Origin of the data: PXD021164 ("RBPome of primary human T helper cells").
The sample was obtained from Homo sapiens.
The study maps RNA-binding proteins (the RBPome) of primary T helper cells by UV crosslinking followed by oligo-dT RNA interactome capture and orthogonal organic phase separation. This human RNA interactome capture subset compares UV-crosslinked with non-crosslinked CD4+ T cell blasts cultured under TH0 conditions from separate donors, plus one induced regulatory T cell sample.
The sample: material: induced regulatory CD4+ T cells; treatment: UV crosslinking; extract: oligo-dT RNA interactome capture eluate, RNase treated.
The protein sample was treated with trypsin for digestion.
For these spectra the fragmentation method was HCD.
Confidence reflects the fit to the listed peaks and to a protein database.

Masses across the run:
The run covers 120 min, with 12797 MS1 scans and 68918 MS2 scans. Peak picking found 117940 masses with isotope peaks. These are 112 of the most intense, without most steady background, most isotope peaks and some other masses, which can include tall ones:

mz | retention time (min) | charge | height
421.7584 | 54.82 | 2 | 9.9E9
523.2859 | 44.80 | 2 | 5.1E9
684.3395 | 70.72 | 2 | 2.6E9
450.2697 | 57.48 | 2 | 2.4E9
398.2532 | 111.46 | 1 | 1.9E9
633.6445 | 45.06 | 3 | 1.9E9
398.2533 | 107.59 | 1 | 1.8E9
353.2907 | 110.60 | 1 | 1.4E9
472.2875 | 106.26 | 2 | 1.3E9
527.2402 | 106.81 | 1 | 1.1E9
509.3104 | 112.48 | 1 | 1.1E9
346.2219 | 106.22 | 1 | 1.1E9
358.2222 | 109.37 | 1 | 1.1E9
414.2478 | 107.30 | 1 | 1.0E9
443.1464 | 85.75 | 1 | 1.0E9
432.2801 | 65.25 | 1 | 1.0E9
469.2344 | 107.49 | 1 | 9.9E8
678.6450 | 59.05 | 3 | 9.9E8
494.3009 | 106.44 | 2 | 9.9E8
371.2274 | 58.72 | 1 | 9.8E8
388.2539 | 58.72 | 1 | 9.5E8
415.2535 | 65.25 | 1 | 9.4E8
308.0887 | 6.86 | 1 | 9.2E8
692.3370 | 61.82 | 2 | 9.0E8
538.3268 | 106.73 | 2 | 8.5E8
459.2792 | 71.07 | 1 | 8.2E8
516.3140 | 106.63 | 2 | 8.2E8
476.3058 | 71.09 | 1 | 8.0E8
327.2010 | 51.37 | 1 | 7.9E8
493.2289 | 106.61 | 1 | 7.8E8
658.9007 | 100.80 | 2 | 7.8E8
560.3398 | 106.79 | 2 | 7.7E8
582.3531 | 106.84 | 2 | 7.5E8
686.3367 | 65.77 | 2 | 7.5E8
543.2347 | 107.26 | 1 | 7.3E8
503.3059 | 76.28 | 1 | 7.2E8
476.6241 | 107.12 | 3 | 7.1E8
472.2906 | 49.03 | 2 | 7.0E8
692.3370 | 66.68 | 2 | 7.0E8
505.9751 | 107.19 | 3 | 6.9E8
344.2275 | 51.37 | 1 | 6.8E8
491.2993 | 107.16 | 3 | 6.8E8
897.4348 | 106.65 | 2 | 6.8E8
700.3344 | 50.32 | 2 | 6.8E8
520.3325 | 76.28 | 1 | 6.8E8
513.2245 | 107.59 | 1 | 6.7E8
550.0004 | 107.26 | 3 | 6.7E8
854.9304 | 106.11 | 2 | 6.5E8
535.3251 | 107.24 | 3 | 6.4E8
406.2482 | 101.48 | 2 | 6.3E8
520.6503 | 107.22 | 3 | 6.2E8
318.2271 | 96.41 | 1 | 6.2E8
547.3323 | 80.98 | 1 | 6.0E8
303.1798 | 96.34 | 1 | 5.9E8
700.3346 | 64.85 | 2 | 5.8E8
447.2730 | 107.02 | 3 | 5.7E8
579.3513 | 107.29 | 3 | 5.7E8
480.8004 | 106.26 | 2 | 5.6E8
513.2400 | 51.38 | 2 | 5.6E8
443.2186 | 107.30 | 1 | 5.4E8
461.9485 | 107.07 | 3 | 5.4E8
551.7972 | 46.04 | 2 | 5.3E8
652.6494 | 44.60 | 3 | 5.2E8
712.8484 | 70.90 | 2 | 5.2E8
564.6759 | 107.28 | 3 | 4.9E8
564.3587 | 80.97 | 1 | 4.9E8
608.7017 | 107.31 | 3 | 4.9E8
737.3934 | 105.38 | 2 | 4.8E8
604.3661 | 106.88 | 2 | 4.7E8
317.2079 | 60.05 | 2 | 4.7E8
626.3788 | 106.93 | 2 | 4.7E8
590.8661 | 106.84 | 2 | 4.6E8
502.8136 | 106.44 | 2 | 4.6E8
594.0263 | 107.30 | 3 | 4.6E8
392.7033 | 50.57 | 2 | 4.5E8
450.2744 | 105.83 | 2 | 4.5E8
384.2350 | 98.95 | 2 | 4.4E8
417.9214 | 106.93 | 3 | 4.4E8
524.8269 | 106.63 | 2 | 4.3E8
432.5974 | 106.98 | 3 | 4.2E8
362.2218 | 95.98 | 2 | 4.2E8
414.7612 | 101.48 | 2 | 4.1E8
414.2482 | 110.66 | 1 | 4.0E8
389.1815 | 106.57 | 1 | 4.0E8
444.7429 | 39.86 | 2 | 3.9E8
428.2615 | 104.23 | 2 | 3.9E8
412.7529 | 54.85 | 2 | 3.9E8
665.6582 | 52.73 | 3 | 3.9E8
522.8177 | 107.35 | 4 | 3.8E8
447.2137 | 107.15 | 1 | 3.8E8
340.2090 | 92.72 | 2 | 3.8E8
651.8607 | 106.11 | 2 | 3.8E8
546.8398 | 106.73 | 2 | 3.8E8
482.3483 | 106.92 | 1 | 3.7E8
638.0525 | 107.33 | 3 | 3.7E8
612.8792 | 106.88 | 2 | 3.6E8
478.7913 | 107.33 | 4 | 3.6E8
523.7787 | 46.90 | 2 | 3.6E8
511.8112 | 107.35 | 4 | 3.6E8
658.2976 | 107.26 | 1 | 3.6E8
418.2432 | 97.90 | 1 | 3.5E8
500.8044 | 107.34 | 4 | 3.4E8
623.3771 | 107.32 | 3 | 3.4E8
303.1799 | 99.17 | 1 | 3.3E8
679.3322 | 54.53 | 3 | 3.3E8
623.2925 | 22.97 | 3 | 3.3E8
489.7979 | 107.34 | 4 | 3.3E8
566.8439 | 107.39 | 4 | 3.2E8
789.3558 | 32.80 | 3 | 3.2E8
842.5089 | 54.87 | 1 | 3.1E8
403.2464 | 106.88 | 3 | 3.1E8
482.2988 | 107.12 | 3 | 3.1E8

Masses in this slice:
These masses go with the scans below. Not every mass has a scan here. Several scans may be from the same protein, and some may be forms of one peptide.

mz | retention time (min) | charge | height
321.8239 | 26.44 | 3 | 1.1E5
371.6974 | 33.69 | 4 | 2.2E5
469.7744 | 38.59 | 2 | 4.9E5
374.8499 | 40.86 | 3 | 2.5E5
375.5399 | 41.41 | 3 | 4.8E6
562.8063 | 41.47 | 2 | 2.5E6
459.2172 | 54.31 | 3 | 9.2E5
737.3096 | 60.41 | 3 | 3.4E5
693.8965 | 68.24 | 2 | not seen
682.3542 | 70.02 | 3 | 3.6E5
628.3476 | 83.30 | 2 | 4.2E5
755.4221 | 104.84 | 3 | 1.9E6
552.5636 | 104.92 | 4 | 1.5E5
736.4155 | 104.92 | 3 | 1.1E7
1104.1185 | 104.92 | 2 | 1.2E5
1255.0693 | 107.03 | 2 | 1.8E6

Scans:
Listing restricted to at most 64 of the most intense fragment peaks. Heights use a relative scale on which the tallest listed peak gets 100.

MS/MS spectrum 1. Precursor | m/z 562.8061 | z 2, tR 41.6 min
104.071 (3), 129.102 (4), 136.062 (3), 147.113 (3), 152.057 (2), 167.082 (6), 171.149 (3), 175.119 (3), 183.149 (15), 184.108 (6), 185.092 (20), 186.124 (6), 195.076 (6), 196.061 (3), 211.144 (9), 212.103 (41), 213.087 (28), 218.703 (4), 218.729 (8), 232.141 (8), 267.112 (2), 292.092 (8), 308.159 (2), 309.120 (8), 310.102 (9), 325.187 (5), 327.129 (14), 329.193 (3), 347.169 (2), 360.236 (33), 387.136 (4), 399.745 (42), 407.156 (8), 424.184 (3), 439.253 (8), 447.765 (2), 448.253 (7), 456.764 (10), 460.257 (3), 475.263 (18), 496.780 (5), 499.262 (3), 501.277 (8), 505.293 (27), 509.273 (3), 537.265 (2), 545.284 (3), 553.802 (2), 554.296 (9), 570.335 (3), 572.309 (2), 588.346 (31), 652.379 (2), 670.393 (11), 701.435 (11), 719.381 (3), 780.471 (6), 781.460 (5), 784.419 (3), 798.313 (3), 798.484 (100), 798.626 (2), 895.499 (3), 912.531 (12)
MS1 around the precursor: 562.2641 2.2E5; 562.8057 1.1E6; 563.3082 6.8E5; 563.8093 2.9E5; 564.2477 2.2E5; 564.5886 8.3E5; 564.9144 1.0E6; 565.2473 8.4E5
Annotation:
  147.11 y1
  360.24 y3
  475.26 y4
  588.35 y5
  701.44 y6
  798.48 y7
  399.75 y7++
  912.53 y8
  456.76 y8++
  505.29 y9++
  213.09 b2
  327.13 b3
  424.18 b4
  537.27 b5
  129.10 y1-H2O
  570.34 y5-H2O
  780.47 y7-H2O
  781.46 y7-NH3
  895.50 y8-NH3
  447.77 y8-H2O++
  448.25 y8-NH3++
  496.78 y9-NH3++
  195.08 b2-H2O
  309.12 b3-H2O
  310.10 b3-NH3
  407.16 b4-NH3
  185.09 a2
  509.27 a5
  553.80 prec-H2O++
  554.30 prec-NH3++
  183.15 internal PI-CO
  184.11 internal PN-CO
  211.14 internal PI
  212.10 internal PN
  325.19 internal NPI
  439.25 internal PIID
  652.38 internal PIIDGR
Sequences that fit:
1. DPNPIIDGRK - 0.99

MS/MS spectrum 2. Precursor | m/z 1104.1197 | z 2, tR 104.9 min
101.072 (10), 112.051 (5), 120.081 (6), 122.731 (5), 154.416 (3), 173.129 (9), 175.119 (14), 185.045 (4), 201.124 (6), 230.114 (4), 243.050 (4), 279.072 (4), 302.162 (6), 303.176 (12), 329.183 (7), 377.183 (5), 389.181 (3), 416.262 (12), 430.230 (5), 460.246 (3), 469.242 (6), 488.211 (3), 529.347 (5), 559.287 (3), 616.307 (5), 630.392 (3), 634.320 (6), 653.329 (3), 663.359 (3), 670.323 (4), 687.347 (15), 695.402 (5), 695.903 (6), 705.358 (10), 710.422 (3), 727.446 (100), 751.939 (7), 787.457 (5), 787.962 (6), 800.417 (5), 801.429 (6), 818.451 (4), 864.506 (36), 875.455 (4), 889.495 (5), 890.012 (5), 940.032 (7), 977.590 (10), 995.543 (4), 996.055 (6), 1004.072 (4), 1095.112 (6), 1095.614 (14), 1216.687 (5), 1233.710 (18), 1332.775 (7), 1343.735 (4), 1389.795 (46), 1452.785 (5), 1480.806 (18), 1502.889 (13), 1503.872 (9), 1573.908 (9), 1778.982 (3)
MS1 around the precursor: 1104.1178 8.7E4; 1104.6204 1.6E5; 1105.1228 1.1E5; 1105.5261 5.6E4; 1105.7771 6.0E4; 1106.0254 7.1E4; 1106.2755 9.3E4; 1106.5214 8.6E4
Annotation:
  175.12 y1
  303.18 y2
  416.26 y3
  529.35 y4
  630.39 y5
  727.45 y6
  864.51 y7
  977.59 y8
  1233.71 y10
  1332.78 y11
  1389.80 y12
  695.40 y12++
  1502.89 y13
  751.94 y13++
  1573.91 y14
  787.46 y14++
  940.03 y17++
  1004.07 y18++
  201.12 b2
  329.18 b3
  430.23 b4
  634.32 b6
  705.36 b7
  818.45 b8
  875.46 b9
  1343.74 b13
  1480.81 b14
  710.42 y6-NH3
  1216.69 y10-NH3
  995.54 y18-NH3++
  469.24 b5-H2O
  616.31 b6-H2O
  687.35 b7-H2O
  173.13 a2
  1095.11 prec-H2O++
  1095.61 prec-NH3++
  230.11 internal QT
  377.18 internal TGFA
  101.07 immonium Q
  120.08 immonium F
  695.90 y12++ M+1
  787.96 y14++ M+1
Sequences that fit:
1. SLQTGFAIGVQQLHPTLIQR - 0.99

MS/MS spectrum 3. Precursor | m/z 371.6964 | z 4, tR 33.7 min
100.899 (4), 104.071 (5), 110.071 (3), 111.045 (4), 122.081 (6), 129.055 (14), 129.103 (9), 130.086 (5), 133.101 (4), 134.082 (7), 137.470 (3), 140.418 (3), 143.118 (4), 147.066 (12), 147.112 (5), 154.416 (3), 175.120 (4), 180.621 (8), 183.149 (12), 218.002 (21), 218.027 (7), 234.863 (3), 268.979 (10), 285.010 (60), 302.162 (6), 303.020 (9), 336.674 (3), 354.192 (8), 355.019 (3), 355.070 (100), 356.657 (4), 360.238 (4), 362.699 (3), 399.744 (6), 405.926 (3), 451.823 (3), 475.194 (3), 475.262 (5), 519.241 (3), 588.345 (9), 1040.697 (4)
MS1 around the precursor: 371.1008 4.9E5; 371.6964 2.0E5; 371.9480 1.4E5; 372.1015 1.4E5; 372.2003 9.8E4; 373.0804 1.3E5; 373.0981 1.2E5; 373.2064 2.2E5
Against scan 1, the neutral mass is about 359.16 Da heavier. Shared peaks include scan 1's y1, y3, y4, y5 and y7++.
Annotation:
  147.11 y1
  360.24 y3
  180.62 y3++
  475.26 y4
  588.35 y5
  399.74 y7++
  475.19 b4
  129.10 y1-H2O
  130.09 y1-NH3
Sequences that fit:
1. AC(+57.02)KDPNPIIDGRK - 0.90

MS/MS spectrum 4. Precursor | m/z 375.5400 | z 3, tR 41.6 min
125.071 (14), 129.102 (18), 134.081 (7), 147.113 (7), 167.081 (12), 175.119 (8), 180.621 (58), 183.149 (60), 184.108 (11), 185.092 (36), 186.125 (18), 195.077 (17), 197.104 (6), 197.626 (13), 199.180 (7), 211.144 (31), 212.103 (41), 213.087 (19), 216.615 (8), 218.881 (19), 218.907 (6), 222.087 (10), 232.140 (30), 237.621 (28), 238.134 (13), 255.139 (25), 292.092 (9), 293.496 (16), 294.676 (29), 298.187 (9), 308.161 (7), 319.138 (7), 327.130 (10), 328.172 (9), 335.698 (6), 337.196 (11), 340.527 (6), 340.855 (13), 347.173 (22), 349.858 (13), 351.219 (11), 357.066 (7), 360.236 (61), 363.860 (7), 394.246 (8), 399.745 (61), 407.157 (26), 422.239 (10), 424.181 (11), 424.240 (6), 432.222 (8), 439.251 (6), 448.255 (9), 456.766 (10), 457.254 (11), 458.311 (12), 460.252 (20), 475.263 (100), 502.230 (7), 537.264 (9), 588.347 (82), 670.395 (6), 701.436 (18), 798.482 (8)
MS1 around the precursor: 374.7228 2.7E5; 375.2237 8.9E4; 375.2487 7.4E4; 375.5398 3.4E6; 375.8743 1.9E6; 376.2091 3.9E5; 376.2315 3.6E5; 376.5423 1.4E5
Same neutral mass as scan 1, at another charge and at about the same time. Shared peaks include that scan's y1, y3, y4, y5, y6, y7, y7++ and y8++.
Annotation:
  147.11 y1
  360.24 y3
  180.62 y3++
  475.26 y4
  238.13 y4++
  588.35 y5
  294.68 y5++
  701.44 y6
  351.22 y6++
  798.48 y7
  399.75 y7++
  456.77 y8++
  337.20 y9+++
  213.09 b2
  327.13 b3
  424.18 b4
  537.26 b5
  129.10 y1-H2O
  457.25 y4-H2O
  448.26 y8-NH3++
  195.08 b2-H2O
  407.16 b4-NH3
  185.09 a2
  183.15 internal PI-CO
  184.11 internal PN-CO
  211.14 internal PI
  212.10 internal PN
  422.24 internal PNPI
  439.25 internal PIID
Sequences that fit:
1. DPNPIIDGRK - 0.99

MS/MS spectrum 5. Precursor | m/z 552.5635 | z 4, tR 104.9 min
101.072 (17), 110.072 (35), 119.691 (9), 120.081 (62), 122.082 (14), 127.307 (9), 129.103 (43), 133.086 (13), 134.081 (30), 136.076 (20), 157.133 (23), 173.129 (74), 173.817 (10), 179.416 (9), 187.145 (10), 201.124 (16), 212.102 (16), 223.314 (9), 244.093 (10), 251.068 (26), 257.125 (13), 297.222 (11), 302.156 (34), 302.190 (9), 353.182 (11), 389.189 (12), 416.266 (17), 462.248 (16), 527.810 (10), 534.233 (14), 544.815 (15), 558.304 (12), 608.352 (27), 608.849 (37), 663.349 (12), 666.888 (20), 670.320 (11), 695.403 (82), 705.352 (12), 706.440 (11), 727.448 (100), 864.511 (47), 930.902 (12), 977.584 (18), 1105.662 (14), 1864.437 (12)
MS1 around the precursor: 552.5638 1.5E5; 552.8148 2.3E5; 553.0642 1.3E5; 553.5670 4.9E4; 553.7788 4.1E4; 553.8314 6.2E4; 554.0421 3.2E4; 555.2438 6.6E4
The same neutral mass as scan 2, in a different charge state and at about the same time. Recurring here: that scan's b2, b7, y3, y6, y7, y8 and y12++.
Annotation:
  416.27 y3
  727.45 y6
  864.51 y7
  977.58 y8
  1105.66 y9
  666.89 y11++
  695.40 y12++
  201.12 b2
  705.35 b7
  544.82 y9-NH3++
  608.35 y10-H2O++
  608.85 y10-NH3++
  173.13 a2
  257.13 internal QQ
  101.07 immonium Q
  110.07 immonium H
  120.08 immonium F
Sequences that fit:
1. SLQTGFAIGVQQLHPTLIQR - 0.90

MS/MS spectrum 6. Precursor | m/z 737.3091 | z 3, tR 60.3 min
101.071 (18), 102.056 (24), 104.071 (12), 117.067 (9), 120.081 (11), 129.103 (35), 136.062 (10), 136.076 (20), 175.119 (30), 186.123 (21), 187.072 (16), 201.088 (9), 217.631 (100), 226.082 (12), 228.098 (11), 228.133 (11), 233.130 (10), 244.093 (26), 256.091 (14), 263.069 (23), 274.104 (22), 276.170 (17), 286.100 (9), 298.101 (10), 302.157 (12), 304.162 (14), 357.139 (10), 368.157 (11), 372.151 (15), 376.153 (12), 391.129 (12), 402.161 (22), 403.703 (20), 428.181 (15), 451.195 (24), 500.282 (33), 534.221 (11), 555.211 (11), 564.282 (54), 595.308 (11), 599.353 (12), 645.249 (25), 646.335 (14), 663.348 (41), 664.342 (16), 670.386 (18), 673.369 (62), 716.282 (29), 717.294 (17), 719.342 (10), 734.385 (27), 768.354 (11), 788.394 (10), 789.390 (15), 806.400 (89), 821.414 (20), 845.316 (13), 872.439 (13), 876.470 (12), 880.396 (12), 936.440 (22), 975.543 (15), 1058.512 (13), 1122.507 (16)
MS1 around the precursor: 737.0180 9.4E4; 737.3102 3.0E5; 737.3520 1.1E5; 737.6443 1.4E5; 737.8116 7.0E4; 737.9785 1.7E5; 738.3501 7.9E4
Annotation:
  175.12 y1
  304.16 y2
  451.20 y3
  564.28 y4
  663.35 y5
  734.39 y6
  821.41 y7
  936.44 y8
  1122.51 y10
  274.10 b2
  402.16 b3
  645.25 b5
  716.28 b6
  845.32 b7
  500.28 y4-CH4SO
  599.35 y5-CH4SO
  670.39 y6-CH4SO
  872.44 y8-CH4SO
  1058.51 y10-CH4SO
  256.09 b2-H2O
  117.07 a1
  372.15 internal QDQ
  101.07 immonium Q
  102.06 immonium E
Sequences that fit:
1. (+57.02)-SEQDQAENEGEDSAVLM(+15.99)ER - 0.70
2. SE(+57.02)QDQAENEGEDSAVLM(+15.99)ER - 0.05
3. something else - 0.25

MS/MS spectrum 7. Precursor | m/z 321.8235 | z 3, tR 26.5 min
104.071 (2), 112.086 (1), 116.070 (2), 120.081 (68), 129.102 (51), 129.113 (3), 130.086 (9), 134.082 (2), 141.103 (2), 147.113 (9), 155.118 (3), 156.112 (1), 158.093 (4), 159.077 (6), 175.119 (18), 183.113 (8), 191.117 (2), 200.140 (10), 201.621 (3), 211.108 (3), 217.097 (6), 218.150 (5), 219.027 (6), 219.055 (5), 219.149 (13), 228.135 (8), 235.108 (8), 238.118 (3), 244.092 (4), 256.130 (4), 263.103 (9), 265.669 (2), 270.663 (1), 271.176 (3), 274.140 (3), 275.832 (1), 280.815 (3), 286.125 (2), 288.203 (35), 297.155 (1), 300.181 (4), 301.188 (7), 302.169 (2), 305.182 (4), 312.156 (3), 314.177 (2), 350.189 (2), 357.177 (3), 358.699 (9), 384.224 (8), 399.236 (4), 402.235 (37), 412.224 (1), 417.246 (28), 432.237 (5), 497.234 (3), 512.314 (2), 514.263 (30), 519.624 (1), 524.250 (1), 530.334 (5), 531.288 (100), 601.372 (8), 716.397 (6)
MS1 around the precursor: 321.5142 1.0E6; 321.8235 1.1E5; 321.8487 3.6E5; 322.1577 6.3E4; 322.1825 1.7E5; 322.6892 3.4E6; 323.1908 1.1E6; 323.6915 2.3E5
Annotation:
  147.11 y1
  218.15 y2
  530.33 y6
  265.67 y6++
  601.37 y7
  301.19 y7++
  716.40 y8
  358.70 y8++
  129.10 y1-H2O
  130.09 y1-NH3
  200.14 y2-H2O
  350.19 y8-NH3++
Sequences that fit:
1. SC(+57.02)DAAAAVAK - 0.90

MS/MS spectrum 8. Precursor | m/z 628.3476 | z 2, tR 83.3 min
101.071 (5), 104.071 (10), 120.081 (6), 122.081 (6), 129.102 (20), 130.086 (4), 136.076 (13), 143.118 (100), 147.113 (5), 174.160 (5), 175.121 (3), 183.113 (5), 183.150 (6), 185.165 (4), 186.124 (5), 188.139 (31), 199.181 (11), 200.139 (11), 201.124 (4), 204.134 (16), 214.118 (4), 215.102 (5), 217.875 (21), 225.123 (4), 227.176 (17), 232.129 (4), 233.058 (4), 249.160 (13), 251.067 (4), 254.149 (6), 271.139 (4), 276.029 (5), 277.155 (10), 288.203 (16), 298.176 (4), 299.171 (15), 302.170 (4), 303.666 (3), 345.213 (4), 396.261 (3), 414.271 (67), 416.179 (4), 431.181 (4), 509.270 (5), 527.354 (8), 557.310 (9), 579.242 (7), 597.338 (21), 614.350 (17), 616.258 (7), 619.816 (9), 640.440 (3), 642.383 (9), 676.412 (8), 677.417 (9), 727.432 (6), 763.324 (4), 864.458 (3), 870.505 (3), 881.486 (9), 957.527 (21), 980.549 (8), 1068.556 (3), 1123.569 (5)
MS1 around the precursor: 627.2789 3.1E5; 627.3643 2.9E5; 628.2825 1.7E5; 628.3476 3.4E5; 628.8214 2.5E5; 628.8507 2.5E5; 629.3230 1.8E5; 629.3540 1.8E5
Annotation:
  147.11 y1
  204.13 y2
  414.27 y4
  527.35 y5
  640.44 y6
  957.53 y9
  299.17 b2
  616.26 b5
  129.10 y1-H2O
  130.09 y1-NH3
  186.12 y2-H2O
  396.26 y4-H2O
  1068.56 y10-NH3
  143.12 a1
  431.18 internal SDDI
  101.07 immonium Q
Sequences that fit:
1. (+57.02)-LQSDDILPLGK - 0.75
2. something else - 0.25

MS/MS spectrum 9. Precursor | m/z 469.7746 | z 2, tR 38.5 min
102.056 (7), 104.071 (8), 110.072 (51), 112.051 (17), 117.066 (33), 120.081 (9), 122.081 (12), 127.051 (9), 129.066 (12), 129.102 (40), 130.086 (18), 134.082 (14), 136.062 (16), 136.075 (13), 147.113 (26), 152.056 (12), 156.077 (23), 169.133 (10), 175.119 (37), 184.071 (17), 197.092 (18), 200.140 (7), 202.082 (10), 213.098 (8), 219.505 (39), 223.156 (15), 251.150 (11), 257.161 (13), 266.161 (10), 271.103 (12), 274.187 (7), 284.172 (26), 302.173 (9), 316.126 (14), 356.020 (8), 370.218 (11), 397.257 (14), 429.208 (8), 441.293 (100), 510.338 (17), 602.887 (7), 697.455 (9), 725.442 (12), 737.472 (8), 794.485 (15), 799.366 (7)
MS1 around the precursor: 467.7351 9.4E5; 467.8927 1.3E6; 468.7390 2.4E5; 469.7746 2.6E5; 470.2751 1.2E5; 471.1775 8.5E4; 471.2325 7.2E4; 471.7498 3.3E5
Annotation:
  147.11 y1
  284.17 y2
  397.26 y3
  510.34 y4
  737.47 y6
  794.49 y7
  202.08 b2
  316.13 b3
  429.21 b4
  129.10 y1-H2O
  130.09 y1-NH3
  266.16 y2-H2O
  184.07 b2-H2O
  117.07 a1
  110.07 immonium H
Sequences that fit:
1. (+57.02)-SGNILLHK - 0.90

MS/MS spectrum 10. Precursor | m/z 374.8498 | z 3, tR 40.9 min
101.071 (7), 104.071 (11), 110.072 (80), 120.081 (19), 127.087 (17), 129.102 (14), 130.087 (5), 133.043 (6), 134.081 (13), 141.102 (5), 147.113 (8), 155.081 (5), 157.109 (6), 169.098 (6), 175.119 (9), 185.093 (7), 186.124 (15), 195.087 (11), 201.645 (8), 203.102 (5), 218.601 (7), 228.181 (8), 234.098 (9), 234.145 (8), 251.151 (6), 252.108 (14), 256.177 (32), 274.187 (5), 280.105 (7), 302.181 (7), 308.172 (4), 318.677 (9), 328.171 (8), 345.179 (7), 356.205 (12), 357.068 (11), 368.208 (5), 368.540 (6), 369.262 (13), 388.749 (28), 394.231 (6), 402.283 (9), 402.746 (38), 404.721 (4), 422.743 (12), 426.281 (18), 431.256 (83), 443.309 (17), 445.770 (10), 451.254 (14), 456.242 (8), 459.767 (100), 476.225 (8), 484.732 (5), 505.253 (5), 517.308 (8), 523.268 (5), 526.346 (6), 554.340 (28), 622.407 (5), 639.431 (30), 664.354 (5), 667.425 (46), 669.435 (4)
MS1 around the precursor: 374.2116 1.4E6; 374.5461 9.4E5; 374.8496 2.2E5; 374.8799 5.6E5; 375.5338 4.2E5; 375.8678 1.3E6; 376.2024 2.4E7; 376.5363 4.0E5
Annotation:
  147.11 y1
  402.28 y3
  201.65 y3++
  517.31 y4
  404.72 y7++
  484.73 y8++
  155.08 b2
  129.10 y1-H2O
  130.09 y1-NH3
  476.23 y8-NH3++
  127.09 a2
  120.08 immonium F
  133.04 immonium C(cam)
Sequences that fit:
1. GPC(+57.02)GSFDVRK - 0.90

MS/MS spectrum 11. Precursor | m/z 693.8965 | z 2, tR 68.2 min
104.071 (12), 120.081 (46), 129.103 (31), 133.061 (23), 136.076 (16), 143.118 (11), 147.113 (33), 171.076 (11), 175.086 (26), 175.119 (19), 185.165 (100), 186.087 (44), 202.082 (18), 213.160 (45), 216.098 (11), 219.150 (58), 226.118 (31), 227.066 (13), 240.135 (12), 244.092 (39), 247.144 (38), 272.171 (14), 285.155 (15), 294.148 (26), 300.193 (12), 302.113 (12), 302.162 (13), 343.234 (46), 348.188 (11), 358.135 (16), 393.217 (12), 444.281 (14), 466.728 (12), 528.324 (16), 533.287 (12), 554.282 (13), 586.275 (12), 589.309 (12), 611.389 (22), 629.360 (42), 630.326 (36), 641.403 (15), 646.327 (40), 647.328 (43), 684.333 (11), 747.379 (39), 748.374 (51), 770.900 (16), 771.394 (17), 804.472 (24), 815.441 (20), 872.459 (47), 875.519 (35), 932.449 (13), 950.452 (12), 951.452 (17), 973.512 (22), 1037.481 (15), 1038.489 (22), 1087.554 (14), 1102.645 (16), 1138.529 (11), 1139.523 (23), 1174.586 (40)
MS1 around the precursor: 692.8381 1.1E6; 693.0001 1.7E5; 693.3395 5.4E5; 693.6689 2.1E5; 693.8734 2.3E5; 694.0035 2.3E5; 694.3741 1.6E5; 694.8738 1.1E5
Annotation:
  175.12 y1
  272.17 y2
  528.32 y5
  641.40 y6
  804.47 y7
  1102.65 y10
  186.09 b2
  285.16 b3
  136.08 immonium Y
Sequences that fit:
1. ANVNLAYLGAKPR - 0.90
Apparently also in the isolation window: VLSNTGWGQTPVK [z=2] - y1 147.11, b2 213.16, b3 300.19, y3 343.23, y4 444.28, y6 629.36, y7 815.44, y8 872.46, y9 973.51, y10 1087.55, y11 1174.59

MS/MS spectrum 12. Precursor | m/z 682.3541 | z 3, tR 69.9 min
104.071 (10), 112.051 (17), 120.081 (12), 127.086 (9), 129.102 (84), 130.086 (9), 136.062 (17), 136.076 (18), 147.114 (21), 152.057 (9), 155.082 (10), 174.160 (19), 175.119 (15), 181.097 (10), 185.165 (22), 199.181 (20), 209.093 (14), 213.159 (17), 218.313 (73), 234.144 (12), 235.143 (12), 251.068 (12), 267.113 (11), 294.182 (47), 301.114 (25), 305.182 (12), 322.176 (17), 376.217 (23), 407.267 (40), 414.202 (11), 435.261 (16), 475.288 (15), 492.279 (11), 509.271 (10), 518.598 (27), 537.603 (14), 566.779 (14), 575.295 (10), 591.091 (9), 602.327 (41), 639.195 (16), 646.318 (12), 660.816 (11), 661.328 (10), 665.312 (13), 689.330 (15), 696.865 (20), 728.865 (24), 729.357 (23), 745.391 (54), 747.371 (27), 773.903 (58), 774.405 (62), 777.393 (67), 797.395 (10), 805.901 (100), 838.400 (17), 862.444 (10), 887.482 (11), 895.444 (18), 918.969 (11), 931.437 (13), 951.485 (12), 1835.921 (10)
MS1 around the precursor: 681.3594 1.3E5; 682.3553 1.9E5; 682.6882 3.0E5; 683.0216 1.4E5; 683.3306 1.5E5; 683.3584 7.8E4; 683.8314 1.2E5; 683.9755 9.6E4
Annotation:
  147.11 y1
  234.14 y2
  305.18 y3
  376.22 y4
  475.29 y5
  728.87 y13++
  777.39 y14++
  805.90 y15++
  862.44 y16++
  575.30 y16+++
  209.09 b2
  322.18 b3
  435.26 b4
  492.28 b5
  129.10 y1-H2O
  130.09 y1-NH3
  696.87 y13-CH4SO++
  745.39 y14-CH4SO++
  773.90 y15-CH4SO++
  797.40 y15-NH3++
  181.10 a2
  294.18 a3
  407.27 a4
  774.41 y15-CH4SO++ M+1
Sequences that fit:
1. (-17.03)-QPLLGPPESM(+15.99)REHVVAASK - 0.99

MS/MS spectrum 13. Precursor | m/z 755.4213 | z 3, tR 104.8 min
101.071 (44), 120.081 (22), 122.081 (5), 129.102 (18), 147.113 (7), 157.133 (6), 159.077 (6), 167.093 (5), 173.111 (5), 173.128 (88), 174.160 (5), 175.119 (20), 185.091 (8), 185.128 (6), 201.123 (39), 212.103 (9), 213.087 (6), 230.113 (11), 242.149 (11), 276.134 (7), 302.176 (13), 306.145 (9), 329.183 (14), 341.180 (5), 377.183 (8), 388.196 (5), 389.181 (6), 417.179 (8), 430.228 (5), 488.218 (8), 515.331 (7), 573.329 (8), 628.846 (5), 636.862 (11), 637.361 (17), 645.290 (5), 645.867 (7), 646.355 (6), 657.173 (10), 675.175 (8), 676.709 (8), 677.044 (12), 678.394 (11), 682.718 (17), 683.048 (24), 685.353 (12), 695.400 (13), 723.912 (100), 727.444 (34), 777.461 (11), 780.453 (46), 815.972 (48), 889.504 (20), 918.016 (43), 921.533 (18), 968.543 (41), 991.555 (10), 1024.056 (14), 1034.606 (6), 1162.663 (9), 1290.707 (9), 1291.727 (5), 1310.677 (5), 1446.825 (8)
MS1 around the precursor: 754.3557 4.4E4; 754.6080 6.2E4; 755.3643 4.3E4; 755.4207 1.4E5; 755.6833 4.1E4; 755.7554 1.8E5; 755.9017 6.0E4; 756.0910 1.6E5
Against scan 5, this peptide measures about 57.02 Da heavier. Recurring here: scan 5's b2 and y6. Moved by the same mass, divided by the ion's charge: that scan's y7 to 921.53, y8 to 1034.61, y9 to 1162.66, y11++ to 695.40, y12++ to 723.91.
Annotation:
  175.12 y1
  727.44 y6
  921.53 y7
  1034.61 y8
  1162.66 y9
  645.87 y10++
  695.40 y11++
  1446.83 y12
  723.91 y12++
  780.45 y13++
  815.97 y14++
  889.50 y15++
  918.02 y16++
  968.54 y17++
  201.12 b2
  329.18 b3
  430.23 b4
  573.33 y9-NH3++
  636.86 y10-H2O++
  1024.06 y18-NH3++
  173.13 a2
  157.13 internal AI-CO
  159.08 internal TG
  185.13 internal AI
  212.10 internal QT-H2O
  230.11 internal QT
  242.15 internal LQ
  276.13 internal GFA
  306.15 internal TGF
  377.18 internal TGFA
  101.07 immonium Q
  120.08 immonium F
Sequences that fit:
1. SLQTGFAIGVQQLH(+57.02)PTLIQR - 0.90

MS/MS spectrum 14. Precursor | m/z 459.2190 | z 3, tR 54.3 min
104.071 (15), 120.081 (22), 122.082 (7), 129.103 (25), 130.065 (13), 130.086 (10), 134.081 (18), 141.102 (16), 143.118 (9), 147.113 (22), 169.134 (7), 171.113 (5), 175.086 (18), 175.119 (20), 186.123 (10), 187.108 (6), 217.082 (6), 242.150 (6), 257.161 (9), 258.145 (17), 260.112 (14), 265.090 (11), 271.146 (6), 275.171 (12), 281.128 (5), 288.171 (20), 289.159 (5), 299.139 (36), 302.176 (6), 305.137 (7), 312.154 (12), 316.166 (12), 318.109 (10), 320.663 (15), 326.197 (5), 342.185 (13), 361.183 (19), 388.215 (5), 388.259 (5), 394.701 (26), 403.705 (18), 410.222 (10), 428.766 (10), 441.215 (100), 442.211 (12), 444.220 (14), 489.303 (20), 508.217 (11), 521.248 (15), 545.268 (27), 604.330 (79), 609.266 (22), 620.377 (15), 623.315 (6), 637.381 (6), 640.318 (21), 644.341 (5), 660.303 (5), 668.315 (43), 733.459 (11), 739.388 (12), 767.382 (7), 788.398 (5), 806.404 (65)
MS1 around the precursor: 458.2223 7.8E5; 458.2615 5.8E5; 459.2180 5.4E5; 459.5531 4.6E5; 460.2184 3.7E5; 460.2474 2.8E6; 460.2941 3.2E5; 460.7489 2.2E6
Annotation:
  175.12 y1
  361.18 y3
  508.22 y4
  609.27 y5
  305.14 y5++
  521.25 b5
  668.32 b6
  767.38 b7
  444.22 y4-CH4SO
  545.27 y5-CH4SO
  644.34 y6-CH4SO
  640.32 a6
  739.39 a7
  120.08 immonium F
Sequences that fit:
1. SRGYGFVTM(+15.99)ADR - 0.99

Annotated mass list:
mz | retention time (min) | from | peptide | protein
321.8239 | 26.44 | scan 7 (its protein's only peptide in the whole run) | SC(+57.02)DAAAAVAK | CACUL1 (rests on one peptide)
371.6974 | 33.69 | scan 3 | AC(+57.02)KDPNPIIDGRK | RBM38 (or a close relative)
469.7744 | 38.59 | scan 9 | (+57.02)-SGNILLHK | DHX30
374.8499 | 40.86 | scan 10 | GPC(+57.02)GSFDVRK | DHX30
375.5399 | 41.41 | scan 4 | DPNPIIDGRK | RBM38 (or a close relative)
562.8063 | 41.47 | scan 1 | DPNPIIDGRK | RBM38 (or a close relative)
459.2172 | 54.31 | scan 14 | SRGYGFVTM(+15.99)ADR | RBM38 (or a close relative)
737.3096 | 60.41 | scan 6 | (+57.02)-SEQDQAENEGEDSAVLM(+15.99)ER (uncertain) | EIF3CL (or a close relative), if the peptide is right
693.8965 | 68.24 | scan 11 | ANVNLAYLGAKPR | RBM38 (or a close relative)
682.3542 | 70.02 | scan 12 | (-17.03)-QPLLGPPESM(+15.99)REHVVAASK | EIF3CL (or a close relative)
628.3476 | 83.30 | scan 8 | (+57.02)-LQSDDILPLGK (uncertain) | DHX30, if the peptide is right
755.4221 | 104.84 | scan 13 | SLQTGFAIGVQQLH(+57.02)PTLIQR | RBM38
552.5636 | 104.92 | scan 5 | SLQTGFAIGVQQLHPTLIQR | RBM38
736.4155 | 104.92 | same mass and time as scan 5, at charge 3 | SLQTGFAIGVQQLHPTLIQR | RBM38
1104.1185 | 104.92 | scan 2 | SLQTGFAIGVQQLHPTLIQR | RBM38
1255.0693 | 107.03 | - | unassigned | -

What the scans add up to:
- Scans 1, 2, 3, 4, 5, 11, 13 and 14: 5 peptides of RNA-binding protein 38 (RBM38, Q9H0Z9). These scans cover residues 74-85 and 91-136 of its 239 residues. 4 of the peptides could also come from a close relative.
- Scans 9 and 10: 2 peptides of ATP-dependent RNA helicase DHX30 (DHX30, Q7L2E3). These scans cover residues 1052-1059 and 1181-1190 of its 1194 residues. Scan 8 may belong here too.